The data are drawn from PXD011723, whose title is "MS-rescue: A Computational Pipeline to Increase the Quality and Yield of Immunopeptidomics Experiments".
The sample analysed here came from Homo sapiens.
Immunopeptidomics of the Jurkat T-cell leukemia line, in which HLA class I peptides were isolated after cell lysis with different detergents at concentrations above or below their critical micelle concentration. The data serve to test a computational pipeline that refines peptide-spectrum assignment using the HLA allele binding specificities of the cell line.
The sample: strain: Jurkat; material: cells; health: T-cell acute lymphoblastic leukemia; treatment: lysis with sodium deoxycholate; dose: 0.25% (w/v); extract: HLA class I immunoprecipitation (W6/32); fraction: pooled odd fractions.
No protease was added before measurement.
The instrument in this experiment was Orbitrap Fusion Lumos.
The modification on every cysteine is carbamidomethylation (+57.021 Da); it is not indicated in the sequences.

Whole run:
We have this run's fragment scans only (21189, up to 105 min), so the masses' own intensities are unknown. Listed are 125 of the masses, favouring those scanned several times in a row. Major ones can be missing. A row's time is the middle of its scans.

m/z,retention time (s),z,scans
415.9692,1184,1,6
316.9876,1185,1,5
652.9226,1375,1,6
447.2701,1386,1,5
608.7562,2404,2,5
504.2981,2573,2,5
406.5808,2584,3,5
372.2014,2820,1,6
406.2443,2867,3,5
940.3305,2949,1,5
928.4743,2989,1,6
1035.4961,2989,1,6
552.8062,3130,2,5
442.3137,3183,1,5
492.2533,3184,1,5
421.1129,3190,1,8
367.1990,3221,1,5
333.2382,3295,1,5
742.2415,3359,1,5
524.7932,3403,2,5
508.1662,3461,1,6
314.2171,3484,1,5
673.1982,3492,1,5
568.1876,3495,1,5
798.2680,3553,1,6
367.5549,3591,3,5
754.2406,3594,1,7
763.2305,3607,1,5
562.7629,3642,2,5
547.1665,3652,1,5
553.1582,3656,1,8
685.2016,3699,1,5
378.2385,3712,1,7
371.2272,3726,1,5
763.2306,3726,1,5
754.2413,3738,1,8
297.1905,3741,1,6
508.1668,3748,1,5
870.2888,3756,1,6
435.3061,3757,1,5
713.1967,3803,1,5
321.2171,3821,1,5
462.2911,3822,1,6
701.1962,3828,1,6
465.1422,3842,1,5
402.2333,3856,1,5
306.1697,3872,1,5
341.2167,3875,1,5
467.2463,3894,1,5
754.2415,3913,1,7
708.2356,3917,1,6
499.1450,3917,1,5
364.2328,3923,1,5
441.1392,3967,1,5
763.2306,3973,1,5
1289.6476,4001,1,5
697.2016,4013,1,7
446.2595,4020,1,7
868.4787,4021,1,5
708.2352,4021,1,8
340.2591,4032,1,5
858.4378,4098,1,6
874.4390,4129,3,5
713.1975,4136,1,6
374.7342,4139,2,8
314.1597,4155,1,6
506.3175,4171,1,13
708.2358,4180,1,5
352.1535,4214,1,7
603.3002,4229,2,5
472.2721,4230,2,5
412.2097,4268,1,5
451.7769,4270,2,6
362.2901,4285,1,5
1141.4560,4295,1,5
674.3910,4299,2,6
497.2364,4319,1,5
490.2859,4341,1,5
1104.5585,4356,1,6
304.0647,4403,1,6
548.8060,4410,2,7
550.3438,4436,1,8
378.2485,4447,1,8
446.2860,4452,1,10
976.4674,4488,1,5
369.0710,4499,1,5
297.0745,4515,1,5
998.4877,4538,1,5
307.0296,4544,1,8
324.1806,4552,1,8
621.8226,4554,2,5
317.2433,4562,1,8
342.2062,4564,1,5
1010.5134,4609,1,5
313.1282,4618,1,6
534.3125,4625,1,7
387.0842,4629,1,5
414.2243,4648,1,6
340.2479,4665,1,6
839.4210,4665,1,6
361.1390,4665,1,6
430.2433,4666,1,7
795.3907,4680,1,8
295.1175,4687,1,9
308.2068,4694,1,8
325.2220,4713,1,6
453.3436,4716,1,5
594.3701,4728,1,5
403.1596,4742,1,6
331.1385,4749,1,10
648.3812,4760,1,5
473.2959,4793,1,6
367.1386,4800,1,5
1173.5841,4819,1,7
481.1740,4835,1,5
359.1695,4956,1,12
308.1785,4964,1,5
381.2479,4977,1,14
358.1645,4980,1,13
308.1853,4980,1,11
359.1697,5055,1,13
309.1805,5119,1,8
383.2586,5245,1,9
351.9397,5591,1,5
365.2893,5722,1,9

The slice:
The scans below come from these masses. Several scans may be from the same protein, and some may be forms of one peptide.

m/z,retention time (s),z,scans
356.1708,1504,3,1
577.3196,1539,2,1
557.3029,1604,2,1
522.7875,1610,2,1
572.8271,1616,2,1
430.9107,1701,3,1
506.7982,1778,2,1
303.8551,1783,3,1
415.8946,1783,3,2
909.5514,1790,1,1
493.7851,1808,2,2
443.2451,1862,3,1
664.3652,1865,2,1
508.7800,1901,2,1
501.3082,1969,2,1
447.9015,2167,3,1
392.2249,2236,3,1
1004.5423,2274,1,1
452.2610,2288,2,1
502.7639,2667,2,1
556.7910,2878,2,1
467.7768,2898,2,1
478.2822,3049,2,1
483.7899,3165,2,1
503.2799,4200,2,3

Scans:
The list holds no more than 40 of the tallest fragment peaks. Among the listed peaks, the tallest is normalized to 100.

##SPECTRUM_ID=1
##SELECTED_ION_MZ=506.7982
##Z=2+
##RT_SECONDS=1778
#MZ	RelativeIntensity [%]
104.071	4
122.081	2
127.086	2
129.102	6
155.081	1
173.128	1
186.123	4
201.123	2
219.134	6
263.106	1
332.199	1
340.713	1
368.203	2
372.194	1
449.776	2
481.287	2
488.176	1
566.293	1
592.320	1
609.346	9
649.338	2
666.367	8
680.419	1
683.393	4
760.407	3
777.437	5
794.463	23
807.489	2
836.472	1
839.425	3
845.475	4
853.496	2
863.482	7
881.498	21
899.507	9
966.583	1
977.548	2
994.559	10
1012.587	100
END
Best hit: NPRLQGKSL
Posterior probability: 0.99
From: Rho GTPase-activating protein 32 (ARHGAP32, A7KAX9)
Identified fragments:
ion	m/z
parent	1012.587
b7	794.463
b8	881.498
b5	609.346
b6	666.367
b8-H2O	863.482
y2	219.134
b7-NH3	777.437
y8^2	449.776
a8	853.496
b6-NH3	649.338
b4	481.287
y2-H2O	201.123
b3	368.203
internal PRLQGK	680.419
b5-NH3	592.320

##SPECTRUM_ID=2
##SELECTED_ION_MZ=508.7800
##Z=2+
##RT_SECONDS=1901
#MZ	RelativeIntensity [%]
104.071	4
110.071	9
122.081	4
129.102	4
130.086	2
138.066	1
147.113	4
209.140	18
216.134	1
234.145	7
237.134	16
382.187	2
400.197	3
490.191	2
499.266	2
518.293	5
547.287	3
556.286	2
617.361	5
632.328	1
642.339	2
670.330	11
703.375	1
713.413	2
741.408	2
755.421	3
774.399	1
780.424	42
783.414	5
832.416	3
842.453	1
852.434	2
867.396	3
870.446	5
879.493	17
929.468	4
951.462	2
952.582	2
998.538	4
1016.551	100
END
Best hit: HVYVGNISK
Posterior probability: 0.99
From: Little elongation complex subunit 1 (ICE1, Q9Y2F5)
Identified fragments:
ion	m/z
parent	1016.551
y7	780.424
a2	209.140
y8	879.493
b2	237.134
b6	670.330
imm(H)	110.071
y2	234.145
b7	783.414
y6	617.361
y5	518.293
b8	870.446
y1	147.113
y1-H2O	129.102
a7	755.421
b3	400.197
b4	499.266
b3-H2O	382.187
y1-NH3	130.086
a6	642.339
b5	556.286
b8-H2O	852.434
y2-H2O	216.134
a8	842.453

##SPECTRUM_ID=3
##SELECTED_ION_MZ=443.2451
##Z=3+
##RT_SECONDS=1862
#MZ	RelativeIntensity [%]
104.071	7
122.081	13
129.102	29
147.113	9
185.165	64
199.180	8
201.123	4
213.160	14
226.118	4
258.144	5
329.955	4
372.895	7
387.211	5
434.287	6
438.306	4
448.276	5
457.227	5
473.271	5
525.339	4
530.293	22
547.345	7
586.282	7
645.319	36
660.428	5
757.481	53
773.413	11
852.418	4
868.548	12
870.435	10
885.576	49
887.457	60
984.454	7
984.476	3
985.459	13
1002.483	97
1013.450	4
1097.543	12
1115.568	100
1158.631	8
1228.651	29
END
Best hit: VIIDNKDGPTQK
Posterior probability: 0.99
From: Gamma-secretase subunit APH-1B (APH1B, Q8WW43)
Identified fragments:
ion	m/z
y10	1115.568
y9	1002.483
a2	185.165
y8	887.457
y6	645.319
y1-H2O	129.102
y11	1228.651
y5	530.293
b2	213.160
y9-NH3	985.459
y7	773.413
y8-NH3	870.435
y1	147.113
y4	473.271
y2-NH3	258.144
y7^2	387.211
y9-H2O	984.476

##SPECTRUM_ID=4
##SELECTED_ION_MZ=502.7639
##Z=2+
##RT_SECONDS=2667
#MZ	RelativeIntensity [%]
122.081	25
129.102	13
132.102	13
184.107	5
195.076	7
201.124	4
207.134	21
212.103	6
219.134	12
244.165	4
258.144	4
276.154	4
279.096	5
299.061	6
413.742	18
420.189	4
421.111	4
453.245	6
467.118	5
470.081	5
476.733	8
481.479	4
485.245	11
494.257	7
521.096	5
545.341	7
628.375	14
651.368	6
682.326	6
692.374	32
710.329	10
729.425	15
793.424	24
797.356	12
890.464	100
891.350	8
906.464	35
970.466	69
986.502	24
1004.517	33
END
Best hit: NPTM[+15.9949]RLGSL
Posterior probability: 0.99
From: Protein kinase C eta type (PRKCH, P24723)
Identified fragments:
ion	m/z
parent	1004.517
y6	692.374
y7	793.424
y7-CH4SO	729.425
y6-CH4SO	628.375
y1	132.102
y2	219.134
b2-NH3	195.076
y5	545.341
b2	212.103
a2	184.107
y3	276.154
y3-H2O	258.144
y2-H2O	201.124

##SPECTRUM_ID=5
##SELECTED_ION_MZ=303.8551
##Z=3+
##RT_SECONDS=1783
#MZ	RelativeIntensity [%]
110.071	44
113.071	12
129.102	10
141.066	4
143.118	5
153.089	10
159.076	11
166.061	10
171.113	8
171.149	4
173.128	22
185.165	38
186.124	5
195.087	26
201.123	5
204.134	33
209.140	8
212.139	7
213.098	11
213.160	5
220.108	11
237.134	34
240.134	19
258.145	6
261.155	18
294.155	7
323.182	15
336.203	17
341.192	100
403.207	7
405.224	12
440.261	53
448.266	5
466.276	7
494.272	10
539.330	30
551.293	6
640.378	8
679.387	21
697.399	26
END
Best hit: VLGTVVHGK
Posterior probability: 0.99
From: Mitochondrial carrier homolog 2 (MTCH2, Q9Y6C9)
Identified fragments:
ion	m/z
y3	341.192
y4	440.261
imm(H)	110.071
a2	185.165
internal VH	237.134
y2	204.134
y5	539.330
internal HG	195.087
y7	697.399
internal TV-CO	173.128
y7-H2O	679.387
internal GTV-H2O	240.134
internal VVH	336.203
y3-H2O	323.182
internal GT	159.076
y1-H2O	129.102
y6	640.378
internal VH-CO	209.140
internal LG	171.113
internal VHG	294.155
internal GTV	258.145
y2-H2O	186.124
internal LG-CO	143.118
internal TV	201.123
b2	213.160
internal GT-H2O	141.066

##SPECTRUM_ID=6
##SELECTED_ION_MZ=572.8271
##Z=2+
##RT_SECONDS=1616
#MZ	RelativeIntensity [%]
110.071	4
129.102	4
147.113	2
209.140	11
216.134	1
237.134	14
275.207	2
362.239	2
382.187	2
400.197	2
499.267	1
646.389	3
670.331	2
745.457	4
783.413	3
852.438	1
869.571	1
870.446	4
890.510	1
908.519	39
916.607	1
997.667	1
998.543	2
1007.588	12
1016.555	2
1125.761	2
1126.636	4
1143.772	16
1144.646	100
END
Relative to scan 2, this peptide measures about 128.09 Da heavier. Recurring here: that scan's b2, b3, b4, b6, b7, b8 and y1. Shifted by that mass: scan 2's y2 to 362.239 (y3 here), y5 to 646.389 (y6 here), y6 to 745.457 (y7 here), y7 to 908.519 (y8 here), y8 to 1007.588 (y9 here).
Best hit: HVYVGNISKK
Posterior probability: 0.99
From: Little elongation complex subunit 1 (ICE1, Q9Y2F5)
Identified fragments:
ion	m/z
parent	1144.646
y8	908.519
b2	237.134
y9	1007.588
a2	209.140
y7	745.457
imm(H)	110.071
y1-H2O	129.102
b8	870.446
y6	646.389
b7	783.413
y2	275.207
b6	670.331
b3	400.197
b9	998.543
y3	362.239
y1	147.113
b3-H2O	382.187
b4	499.267
b8-H2O	852.438
internal SK	216.134
y8-H2O	890.510

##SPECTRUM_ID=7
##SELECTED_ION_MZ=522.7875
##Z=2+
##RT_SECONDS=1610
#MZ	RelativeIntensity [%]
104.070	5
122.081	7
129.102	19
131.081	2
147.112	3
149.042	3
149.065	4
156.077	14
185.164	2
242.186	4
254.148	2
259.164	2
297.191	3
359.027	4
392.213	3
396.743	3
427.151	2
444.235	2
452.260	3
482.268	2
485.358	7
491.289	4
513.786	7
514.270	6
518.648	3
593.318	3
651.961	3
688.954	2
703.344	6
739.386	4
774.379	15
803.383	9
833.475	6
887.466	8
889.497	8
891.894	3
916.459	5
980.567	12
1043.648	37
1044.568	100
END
Best hit: KLFGM[+15.9949]PAKH
Posterior probability: 0.80
Other contenders: KIKEMMKH, 0.10
More than one sequence is compatible with the scan.
From: Sodium bicarbonate cotransporter 3 (SLC4A7, Q9Y6M7) (or a close relative), if the peptide is right
Identified fragments for the first candidate:
ion	m/z
parent	1044.568
y1	156.077
y7	803.383
b8	889.497
parent-H2O^2	513.786
parent-NH3^2	514.270
y8	916.459
y7-CH4SO	739.386
b2	242.186
y4	452.260
b5	593.318

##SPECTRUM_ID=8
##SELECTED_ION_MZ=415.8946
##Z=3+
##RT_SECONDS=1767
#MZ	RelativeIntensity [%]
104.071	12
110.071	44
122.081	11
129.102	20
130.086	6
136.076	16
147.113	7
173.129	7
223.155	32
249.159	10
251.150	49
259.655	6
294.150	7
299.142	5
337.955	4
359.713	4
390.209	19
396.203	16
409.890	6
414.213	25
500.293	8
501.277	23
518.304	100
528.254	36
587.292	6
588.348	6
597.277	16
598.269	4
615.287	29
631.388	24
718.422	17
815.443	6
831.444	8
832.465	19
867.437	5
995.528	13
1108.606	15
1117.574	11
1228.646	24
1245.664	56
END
Best hit: HLYNSLTRNK
Posterior probability: 0.99
From: Cysteine--tRNA ligase, cytoplasmic (CARS1, P49589)
Identified fragments:
ion	m/z
y4	518.304
parent	1245.664
b2	251.150
imm(H)	110.071
b4	528.254
a2	223.155
b5	615.287
b3	414.213
y5	631.388
y4-NH3	501.277
y1-H2O	129.102
y7	832.465
y6	718.422
b5-H2O	597.277
imm(Y)	136.076
b3-H2O	396.203
y9	1108.606
y8	995.528
y4-H2O	500.293
y1	147.113
y7-NH3	815.443
a5	587.292
y1-NH3	130.086
y4^2	259.655
parent-H2O^3	409.890
b5-H2O^2	299.142
y6^2	359.713

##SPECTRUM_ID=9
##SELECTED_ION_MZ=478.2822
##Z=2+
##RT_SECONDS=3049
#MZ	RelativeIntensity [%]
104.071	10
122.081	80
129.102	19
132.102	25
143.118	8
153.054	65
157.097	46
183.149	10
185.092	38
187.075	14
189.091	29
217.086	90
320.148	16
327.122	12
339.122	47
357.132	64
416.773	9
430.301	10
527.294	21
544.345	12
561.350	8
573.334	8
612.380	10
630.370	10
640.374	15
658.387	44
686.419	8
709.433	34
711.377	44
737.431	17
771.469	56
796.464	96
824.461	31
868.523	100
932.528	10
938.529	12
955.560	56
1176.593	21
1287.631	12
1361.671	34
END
Best hit: SPLNNKGIL
Posterior probability: 0.99
From: E3 SUMO-protein ligase PIAS1 (PIAS1, O75925)
Identified fragments:
ion	m/z
y8	868.523
a8	796.464
parent	955.560
y7	771.469
a2	157.097
b7	711.377
y6	658.387
b2	185.092
b8	824.461
y1	132.102
y5	544.345
y4	430.301

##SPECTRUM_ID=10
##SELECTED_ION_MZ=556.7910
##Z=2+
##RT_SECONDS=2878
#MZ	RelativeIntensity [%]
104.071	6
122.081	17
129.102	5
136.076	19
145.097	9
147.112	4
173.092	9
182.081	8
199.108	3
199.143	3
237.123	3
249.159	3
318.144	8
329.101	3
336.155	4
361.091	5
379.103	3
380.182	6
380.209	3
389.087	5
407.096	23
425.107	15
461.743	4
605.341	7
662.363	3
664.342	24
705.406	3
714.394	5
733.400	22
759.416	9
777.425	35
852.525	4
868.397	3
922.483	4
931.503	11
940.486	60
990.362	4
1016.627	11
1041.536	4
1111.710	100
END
Best hit: ATYLRQPTY
Posterior probability: 0.99
From: Protein kinase C eta type (PRKCH, P24723) (or a close relative)
Identified fragments:
ion	m/z
y7	940.486
y6	777.425
y5	664.342
b6	733.400
imm(Y)	136.076
b8	931.503
y6-H2O	759.416
a2	145.097
b2	173.092
y1	182.081
b3-H2O	318.144
b5	605.341
y3	380.182
y7-H2O	922.483
y7-H2O^2	461.743
y8	1041.536
b3	336.155
internal PT	199.108
y6-H2O^2	380.209
a6	705.406

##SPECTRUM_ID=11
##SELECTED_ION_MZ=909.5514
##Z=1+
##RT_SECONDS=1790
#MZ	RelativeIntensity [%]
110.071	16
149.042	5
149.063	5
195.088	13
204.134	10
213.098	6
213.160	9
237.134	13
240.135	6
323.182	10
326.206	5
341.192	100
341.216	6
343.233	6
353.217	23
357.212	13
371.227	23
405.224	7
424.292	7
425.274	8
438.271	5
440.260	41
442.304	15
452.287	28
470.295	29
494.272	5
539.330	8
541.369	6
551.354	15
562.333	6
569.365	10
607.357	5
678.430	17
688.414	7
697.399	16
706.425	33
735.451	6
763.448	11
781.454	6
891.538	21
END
The same neutral mass as scan 5, at another charge and at about the same time. The peaks in common include scan 5's b2, y2, y3, y4, y5 and y7.
Best hit: VLGTVVHGK
Posterior probability: 0.99
From: Mitochondrial carrier homolog 2 (MTCH2, Q9Y6C9)
Identified fragments:
ion	m/z
y3	341.192
y4	440.260
b7	706.425
b5	470.295
b5-H2O	452.287
b4	371.227
b4-H2O	353.217
parent-H2O	891.538
a7	678.430
imm(H)	110.071
y7	697.399
b6-H2O	551.354
a5	442.304
internal HG	195.088
internal VH	237.134
internal GTVV	357.212
b8	763.448
y2	204.134
y3-H2O	323.182
b6	569.365
b2	213.160
y5	539.330
b7-H2O	688.414
a6	541.369
a8	735.451
a4	343.233

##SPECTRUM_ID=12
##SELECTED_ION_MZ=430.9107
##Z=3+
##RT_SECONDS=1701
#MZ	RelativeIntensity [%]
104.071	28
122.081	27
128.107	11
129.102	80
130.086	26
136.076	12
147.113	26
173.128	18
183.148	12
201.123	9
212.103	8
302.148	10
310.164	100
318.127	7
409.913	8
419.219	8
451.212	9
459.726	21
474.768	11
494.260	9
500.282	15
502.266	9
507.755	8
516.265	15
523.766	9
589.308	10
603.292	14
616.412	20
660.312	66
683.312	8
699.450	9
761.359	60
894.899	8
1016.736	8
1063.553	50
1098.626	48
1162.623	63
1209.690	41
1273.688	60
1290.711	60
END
Best hit: KVDNAM[+15.9949]SRLLK
Posterior probability: 0.99
From: Retinoblastoma-associated protein (RB1, P06400)
Identified fragments:
ion	m/z
y1-H2O	129.102
y10	1162.623
parent	1290.711
y9	1063.553
y10-CH4SO	1098.626
y1-NH3	130.086
y1	147.113
b8^2	459.726
y5	616.412
b9^2	516.265
y8^2	474.768
y9-NH3^2	523.766
y6-CH4SO	699.450
b8-NH3^2	451.212
b9-NH3^2	507.755

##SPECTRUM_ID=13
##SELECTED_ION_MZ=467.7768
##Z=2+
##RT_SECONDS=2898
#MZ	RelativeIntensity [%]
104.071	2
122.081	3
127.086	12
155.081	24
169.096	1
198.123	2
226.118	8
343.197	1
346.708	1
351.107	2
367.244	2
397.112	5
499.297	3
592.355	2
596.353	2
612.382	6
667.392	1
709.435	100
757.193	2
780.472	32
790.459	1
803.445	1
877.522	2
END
Best hit: GPAPALVPRG
Posterior probability: 0.45
Other contenders: GPAPGRLGPL, 0.40
More than one sequence is compatible with the scan.
Identified fragments for the first candidate:
ion	m/z
y7	709.435
y8	780.472
b2	155.081
a2	127.086
b3	226.118
y6	612.382
a3	198.123
y9	877.522
internal PA	169.096
y7-NH3^2	346.708

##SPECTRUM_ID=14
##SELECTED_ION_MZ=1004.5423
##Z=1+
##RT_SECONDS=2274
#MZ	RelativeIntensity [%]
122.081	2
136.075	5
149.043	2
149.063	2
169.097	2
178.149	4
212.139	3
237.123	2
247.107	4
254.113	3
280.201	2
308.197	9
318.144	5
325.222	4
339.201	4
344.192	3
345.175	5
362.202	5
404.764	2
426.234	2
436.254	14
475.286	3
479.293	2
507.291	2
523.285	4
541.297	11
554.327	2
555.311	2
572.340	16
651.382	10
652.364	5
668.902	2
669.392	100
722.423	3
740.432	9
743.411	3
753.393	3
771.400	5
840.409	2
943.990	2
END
Best hit: YTAPPLQSK
Posterior probability: 0.99
From: MICOS complex subunit MIC27 (APOOL, Q6UXV4)
Identified fragments:
ion	m/z
y6	669.392
y5	572.340
internal PPLQ	436.254
y6-H2O	651.382
internal PPL	308.197
y7	740.432
y3	362.202
y6-NH3	652.364
imm(Y)	136.075
b7	771.400
internal PPLQS	523.285
internal PLQ	339.201
a7	743.411
y3-H2O	344.192
y7-H2O	722.423
b7-H2O	753.393
y4	475.286
y5-H2O	554.327
internal AP	169.097
internal PLQS	426.234
y5-NH3	555.311
a2	237.123

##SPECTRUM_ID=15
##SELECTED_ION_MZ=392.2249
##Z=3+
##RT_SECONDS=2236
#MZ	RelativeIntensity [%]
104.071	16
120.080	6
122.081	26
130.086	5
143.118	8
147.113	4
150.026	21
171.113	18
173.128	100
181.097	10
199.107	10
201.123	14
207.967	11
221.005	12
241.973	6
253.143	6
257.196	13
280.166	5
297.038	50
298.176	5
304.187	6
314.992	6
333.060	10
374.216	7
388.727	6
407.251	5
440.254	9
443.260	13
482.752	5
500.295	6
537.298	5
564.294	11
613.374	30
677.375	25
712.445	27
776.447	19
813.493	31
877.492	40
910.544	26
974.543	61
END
Best hit: SLPTVIM[+15.9949]RNK
Posterior probability: 0.99
From: A-kinase anchor protein 13 (AKAP13, Q12802)
Identified fragments:
ion	m/z
a2	173.128
y8	974.543
y7	877.492
y7-CH4SO	813.493
y5-CH4SO	613.374
y6-CH4SO	712.445
y8-CH4SO	910.544
y5	677.375
y6	776.447
internal PT-CO	171.113
b2	201.123
y4	564.294
internal PT	199.107
internal PT-H2O	181.097
y6^2	388.727
y4-CH4SO	500.295
b3-H2O	280.166
b3	298.176
y1-NH3	130.086
y1	147.113

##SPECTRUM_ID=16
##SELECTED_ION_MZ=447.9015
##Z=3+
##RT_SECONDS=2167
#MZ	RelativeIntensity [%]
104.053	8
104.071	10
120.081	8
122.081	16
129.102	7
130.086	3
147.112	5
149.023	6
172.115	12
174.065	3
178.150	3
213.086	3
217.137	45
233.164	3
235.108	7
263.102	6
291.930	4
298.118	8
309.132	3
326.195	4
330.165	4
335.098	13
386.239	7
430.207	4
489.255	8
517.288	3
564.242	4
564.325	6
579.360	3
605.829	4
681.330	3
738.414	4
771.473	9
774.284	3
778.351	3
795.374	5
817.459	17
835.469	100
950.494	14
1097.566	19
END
Best hit: MIFDPTM[+15.9949]SKKK
Posterior probability: 0.99
From: Eukaryotic translation initiation factor 2 subunit 2 (EIF2S2, P20042)
Identified fragments:
ion	m/z
y7	835.469
a2	217.137
y9	1097.566
y7-H2O	817.459
y8	950.494
y7-CH4SO	771.473
imm(F)	120.081
imm(M)	104.053
y1-H2O	129.102
internal FD-CO	235.108
internal FD	263.102
y1	147.112
y6	738.414
y10^2	605.829
y1-NH3	130.086
internal DP	213.086

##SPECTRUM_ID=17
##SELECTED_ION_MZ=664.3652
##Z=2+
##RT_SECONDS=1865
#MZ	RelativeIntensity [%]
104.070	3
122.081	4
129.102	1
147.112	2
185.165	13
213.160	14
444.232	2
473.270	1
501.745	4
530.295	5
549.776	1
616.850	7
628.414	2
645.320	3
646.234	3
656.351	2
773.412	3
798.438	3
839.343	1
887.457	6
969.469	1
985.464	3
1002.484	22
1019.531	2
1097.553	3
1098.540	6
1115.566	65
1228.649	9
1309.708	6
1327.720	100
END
The same neutral mass as scan 3, in a different charge state and at about the same time. Shared peaks include scan 3's y4, y5, y6, y7, y8, y9, y10 and y11.
Best hit: VIIDNKDGPTQK
Posterior probability: 0.99
From: Gamma-secretase subunit APH-1B (APH1B, Q8WW43)
Identified fragments:
ion	m/z
parent	1327.720
y10	1115.566
y9	1002.484
b2	213.160
a2	185.165
y11	1228.649
y8	887.457
y10-NH3	1098.540
y5	530.295
y9^2	501.745
y6	645.320
y10-H2O	1097.553
y7	773.412
b7	798.438
y9-NH3	985.464
y1	147.112
y8^2	444.232
y4	473.270
y1-H2O	129.102
y10-NH3^2	549.776

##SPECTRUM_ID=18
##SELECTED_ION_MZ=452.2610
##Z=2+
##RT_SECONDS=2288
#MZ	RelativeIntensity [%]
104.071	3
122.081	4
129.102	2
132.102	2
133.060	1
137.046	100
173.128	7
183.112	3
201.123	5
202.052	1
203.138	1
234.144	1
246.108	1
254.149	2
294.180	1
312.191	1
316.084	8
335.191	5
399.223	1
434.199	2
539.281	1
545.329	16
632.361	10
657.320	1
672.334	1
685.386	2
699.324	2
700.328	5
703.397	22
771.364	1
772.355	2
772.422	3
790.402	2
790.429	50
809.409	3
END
Best hit: ISASPLTSK
Posterior probability: 0.99
From: NBAS subunit of NRZ tethering complex (NBAS, A2RRP1)
Identified fragments:
ion	m/z
y8	790.429
y7	703.397
y5	545.329
y6	632.361
a2	173.128
b2	201.123
y3	335.191
y8-H2O	772.422
b2-H2O	183.112
y1-H2O	129.102
y7-H2O	685.386
b3-H2O	254.149
internal PLT	312.191
y2	234.144
internal SAS	246.108
internal PLT-H2O	294.180
internal SPLT	399.223

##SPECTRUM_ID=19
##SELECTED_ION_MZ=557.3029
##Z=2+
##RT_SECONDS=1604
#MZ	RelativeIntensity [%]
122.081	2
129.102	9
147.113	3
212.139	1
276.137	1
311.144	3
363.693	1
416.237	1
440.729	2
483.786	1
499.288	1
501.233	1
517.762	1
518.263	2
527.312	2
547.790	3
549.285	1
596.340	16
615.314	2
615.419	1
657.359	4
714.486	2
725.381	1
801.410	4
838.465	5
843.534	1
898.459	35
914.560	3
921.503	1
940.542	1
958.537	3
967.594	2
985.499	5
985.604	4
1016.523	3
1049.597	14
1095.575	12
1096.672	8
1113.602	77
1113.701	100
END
Best hit: KM[+15.9949]LEPPPSAK
Posterior probability: 0.90
From: Kinesin-like protein KIF20A (KIF20A, O95235)
Identified fragments:
ion	m/z
parent	1113.602
y6	596.340
y1-H2O	129.102
y9	985.499
y8	838.465
y1	147.113
b4	518.263
b5	615.314
b4-NH3	501.233
b2-CH4SO	212.139
y9-CH4SO	921.503
y5	499.288
b2	276.137
y7	725.381

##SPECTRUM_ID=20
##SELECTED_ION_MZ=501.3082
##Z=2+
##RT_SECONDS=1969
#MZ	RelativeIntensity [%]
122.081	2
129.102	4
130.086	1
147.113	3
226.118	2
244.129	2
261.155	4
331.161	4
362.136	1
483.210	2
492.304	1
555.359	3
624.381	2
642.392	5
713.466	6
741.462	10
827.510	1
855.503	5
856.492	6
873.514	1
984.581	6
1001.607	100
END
Best hit: RLATISVNK
Posterior probability: 0.99
From: Prenylcysteine oxidase 1-like (PCYOX1L, Q8NBM8)
Identified fragments:
ion	m/z
parent	1001.607
b7	741.462
a7	713.466
b6	642.392
b8	855.503
y1-H2O	129.102
y2	261.155
b5	555.359
y1	147.113
y2-NH3	244.129
b6-H2O	624.381
parent-H2O^2	492.304
a8	827.510
y1-NH3	130.086

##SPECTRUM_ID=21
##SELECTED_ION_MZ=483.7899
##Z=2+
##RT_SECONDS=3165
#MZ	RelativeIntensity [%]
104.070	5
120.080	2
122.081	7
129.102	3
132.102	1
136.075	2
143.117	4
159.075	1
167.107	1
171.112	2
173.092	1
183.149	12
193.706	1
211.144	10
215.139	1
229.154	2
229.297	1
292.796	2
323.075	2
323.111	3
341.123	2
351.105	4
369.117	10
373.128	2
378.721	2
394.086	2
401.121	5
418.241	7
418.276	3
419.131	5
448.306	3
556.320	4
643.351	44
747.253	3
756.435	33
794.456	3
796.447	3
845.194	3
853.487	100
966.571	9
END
Best hit: IPLSGRNPL
Posterior probability: 0.99
From: Mitochondrial ribosome-associated GTPase 1 (MTG1, Q9BT17)
Identified fragments:
ion	m/z
y8	853.487
y6	643.351
y7	756.435
a2	183.149
b2	211.144
parent	966.571
b8^2	418.241
y5	556.320
y2	229.154
y7^2	378.721
y1	132.102

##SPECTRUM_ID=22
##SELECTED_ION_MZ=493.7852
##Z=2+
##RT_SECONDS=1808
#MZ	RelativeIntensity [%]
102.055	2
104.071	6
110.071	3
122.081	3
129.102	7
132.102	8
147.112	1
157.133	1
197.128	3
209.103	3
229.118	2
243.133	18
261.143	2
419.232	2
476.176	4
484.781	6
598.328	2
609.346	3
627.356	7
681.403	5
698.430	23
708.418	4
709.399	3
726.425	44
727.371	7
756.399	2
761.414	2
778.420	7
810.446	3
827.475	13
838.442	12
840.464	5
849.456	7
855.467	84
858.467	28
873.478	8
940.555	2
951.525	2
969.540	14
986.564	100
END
Best hit: KPRSGTVEL
Posterior probability: 0.99
From: G protein-coupled receptor kinase 3 (GRK3, P35626)
Identified fragments:
ion	m/z
parent	986.564
b8	855.467
b7	726.425
y8	858.467
a7	698.430
y2-H2O	243.133
a8	827.475
b8-NH3	838.442
y1	132.102
b6	627.356
parent-H2O^2	484.781
y8-H2O	840.464
b7-H2O	708.418
b7-NH3	709.399
b6-H2O	609.346
b8-H2O^2	419.232
imm(E)	102.055
y2	261.143
internal PRSGTV	598.328
internal VE	229.118
y7	761.414

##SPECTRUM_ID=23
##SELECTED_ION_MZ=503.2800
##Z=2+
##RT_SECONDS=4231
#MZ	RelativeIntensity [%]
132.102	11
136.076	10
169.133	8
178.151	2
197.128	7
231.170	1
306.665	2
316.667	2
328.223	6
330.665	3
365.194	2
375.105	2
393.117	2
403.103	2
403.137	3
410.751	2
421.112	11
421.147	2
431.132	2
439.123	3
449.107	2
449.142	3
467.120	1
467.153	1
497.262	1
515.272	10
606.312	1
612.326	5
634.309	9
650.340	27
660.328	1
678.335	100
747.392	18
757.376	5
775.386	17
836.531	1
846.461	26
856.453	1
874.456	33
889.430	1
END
Best hit: ARWTYPVL
Posterior probability: 0.98
From: Elongator complex protein 6 (ELP6, Q0PNE2)
Identified fragments:
ion	m/z
b5	678.335
b7	874.456
a5	650.340
a7	846.461
a6	747.392
b6	775.386
y1	132.102
b4	515.272
imm(Y)	136.076
internal PV-CO	169.133
internal PV	197.128
y3	328.223
b6-H2O	757.376
b5-H2O^2	330.665
b4-H2O	497.262
b5-H2O	660.328
b7-H2O	856.453
y2	231.170

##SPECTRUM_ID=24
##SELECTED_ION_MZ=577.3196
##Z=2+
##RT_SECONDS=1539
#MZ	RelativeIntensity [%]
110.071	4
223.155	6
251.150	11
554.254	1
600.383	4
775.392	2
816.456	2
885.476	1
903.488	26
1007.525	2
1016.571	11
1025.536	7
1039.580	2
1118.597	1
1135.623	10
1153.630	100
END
Best hit: HLSSEPLSRK
Posterior probability: 0.99
From: NADH-ubiquinone oxidoreductase chain 4 (MT-ND4, P03905)
Identified fragments:
ion	m/z
parent	1153.630
y8	903.488
y9	1016.571
b2	251.150
a2	223.155
imm(H)	110.071
y5	600.383
y7	816.456
b9	1007.525
b5	554.254
y8-H2O	885.476

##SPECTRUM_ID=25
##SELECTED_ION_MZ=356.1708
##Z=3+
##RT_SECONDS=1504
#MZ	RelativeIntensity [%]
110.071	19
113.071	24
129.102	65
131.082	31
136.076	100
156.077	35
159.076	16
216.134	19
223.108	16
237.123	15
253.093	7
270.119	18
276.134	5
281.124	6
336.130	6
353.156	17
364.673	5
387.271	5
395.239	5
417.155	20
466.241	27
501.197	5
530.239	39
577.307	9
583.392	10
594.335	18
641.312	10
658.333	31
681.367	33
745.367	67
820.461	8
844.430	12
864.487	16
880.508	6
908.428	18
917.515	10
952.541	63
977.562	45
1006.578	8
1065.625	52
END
Best hit: GTYSKIM[+15.9949]NH
Posterior probability: 0.99
From: Rho-associated protein kinase 1 (ROCK1, Q13464)
Identified fragments:
ion	m/z
imm(Y)	136.076
y6	745.367
y4	530.239
y1	156.077
y6-CH4SO	681.367
y5	658.333
a2	131.082
y4-CH4SO	466.241
y3	417.155
imm(H)	110.071
internal SK	216.134
y2	270.119
y7	908.428
y5-CH4SO	594.335
y3-CH4SO	353.156
b2	159.076
y7-CH4SO	844.430
y5-NH3	641.312
y2-NH3	253.093
y6-NH3^2	364.673

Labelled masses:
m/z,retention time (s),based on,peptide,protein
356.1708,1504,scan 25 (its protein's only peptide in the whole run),GTYSKIM[+15.9949]NH,ROCK1 (rests on one peptide)
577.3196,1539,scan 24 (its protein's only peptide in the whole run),HLSSEPLSRK,MT-ND4 (rests on one peptide)
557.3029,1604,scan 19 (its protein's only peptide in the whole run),KM[+15.9949]LEPPPSAK,KIF20A (rests on one peptide)
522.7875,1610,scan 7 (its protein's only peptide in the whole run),KLFGM[+15.9949]PAKH (uncertain),"SLC4A7 (or a close relative), if the peptide is right (rests on one peptide)"
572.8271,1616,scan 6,HVYVGNISKK,ICE1
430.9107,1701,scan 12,KVDNAM[+15.9949]SRLLK,RB1
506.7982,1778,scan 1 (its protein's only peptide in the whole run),NPRLQGKSL,ARHGAP32 (rests on one peptide)
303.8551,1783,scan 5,VLGTVVHGK,MTCH2
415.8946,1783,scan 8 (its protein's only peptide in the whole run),HLYNSLTRNK,CARS1 (rests on one peptide)
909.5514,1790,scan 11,VLGTVVHGK,MTCH2
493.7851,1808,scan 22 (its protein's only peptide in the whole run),KPRSGTVEL,GRK3 (rests on one peptide)
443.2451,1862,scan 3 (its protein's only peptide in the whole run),VIIDNKDGPTQK,APH1B (rests on one peptide)
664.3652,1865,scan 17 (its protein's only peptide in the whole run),VIIDNKDGPTQK,APH1B (rests on one peptide)
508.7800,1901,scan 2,HVYVGNISK,ICE1
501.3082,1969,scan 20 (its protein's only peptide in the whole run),RLATISVNK,PCYOX1L (rests on one peptide)
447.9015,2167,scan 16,MIFDPTM[+15.9949]SKKK,EIF2S2
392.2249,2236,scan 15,SLPTVIM[+15.9949]RNK,AKAP13
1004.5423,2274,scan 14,YTAPPLQSK,APOOL
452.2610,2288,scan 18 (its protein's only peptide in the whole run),ISASPLTSK,NBAS (rests on one peptide)
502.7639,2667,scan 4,NPTM[+15.9949]RLGSL,PRKCH
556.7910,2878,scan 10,ATYLRQPTY,PRKCH (or a close relative)
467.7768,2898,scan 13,GPAPALVPRG (only a guess),-
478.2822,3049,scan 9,SPLNNKGIL,PIAS1
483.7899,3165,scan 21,IPLSGRNPL,MTG1
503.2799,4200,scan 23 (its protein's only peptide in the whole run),ARWTYPVL,ELP6 (rests on one peptide)

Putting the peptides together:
- Scans 2 and 6: 2 peptides of Little elongation complex subunit 1 (ICE1, Q9Y2F5). These scans cover residues 1936-1945 of its 2266 residues.
- Scans 4 and 10: 2 peptides of Protein kinase C eta type (PRKCH, P24723). These scans cover residues 176-184 and 592-600 of its 683 residues. 1 of the peptides could also come from a close relative.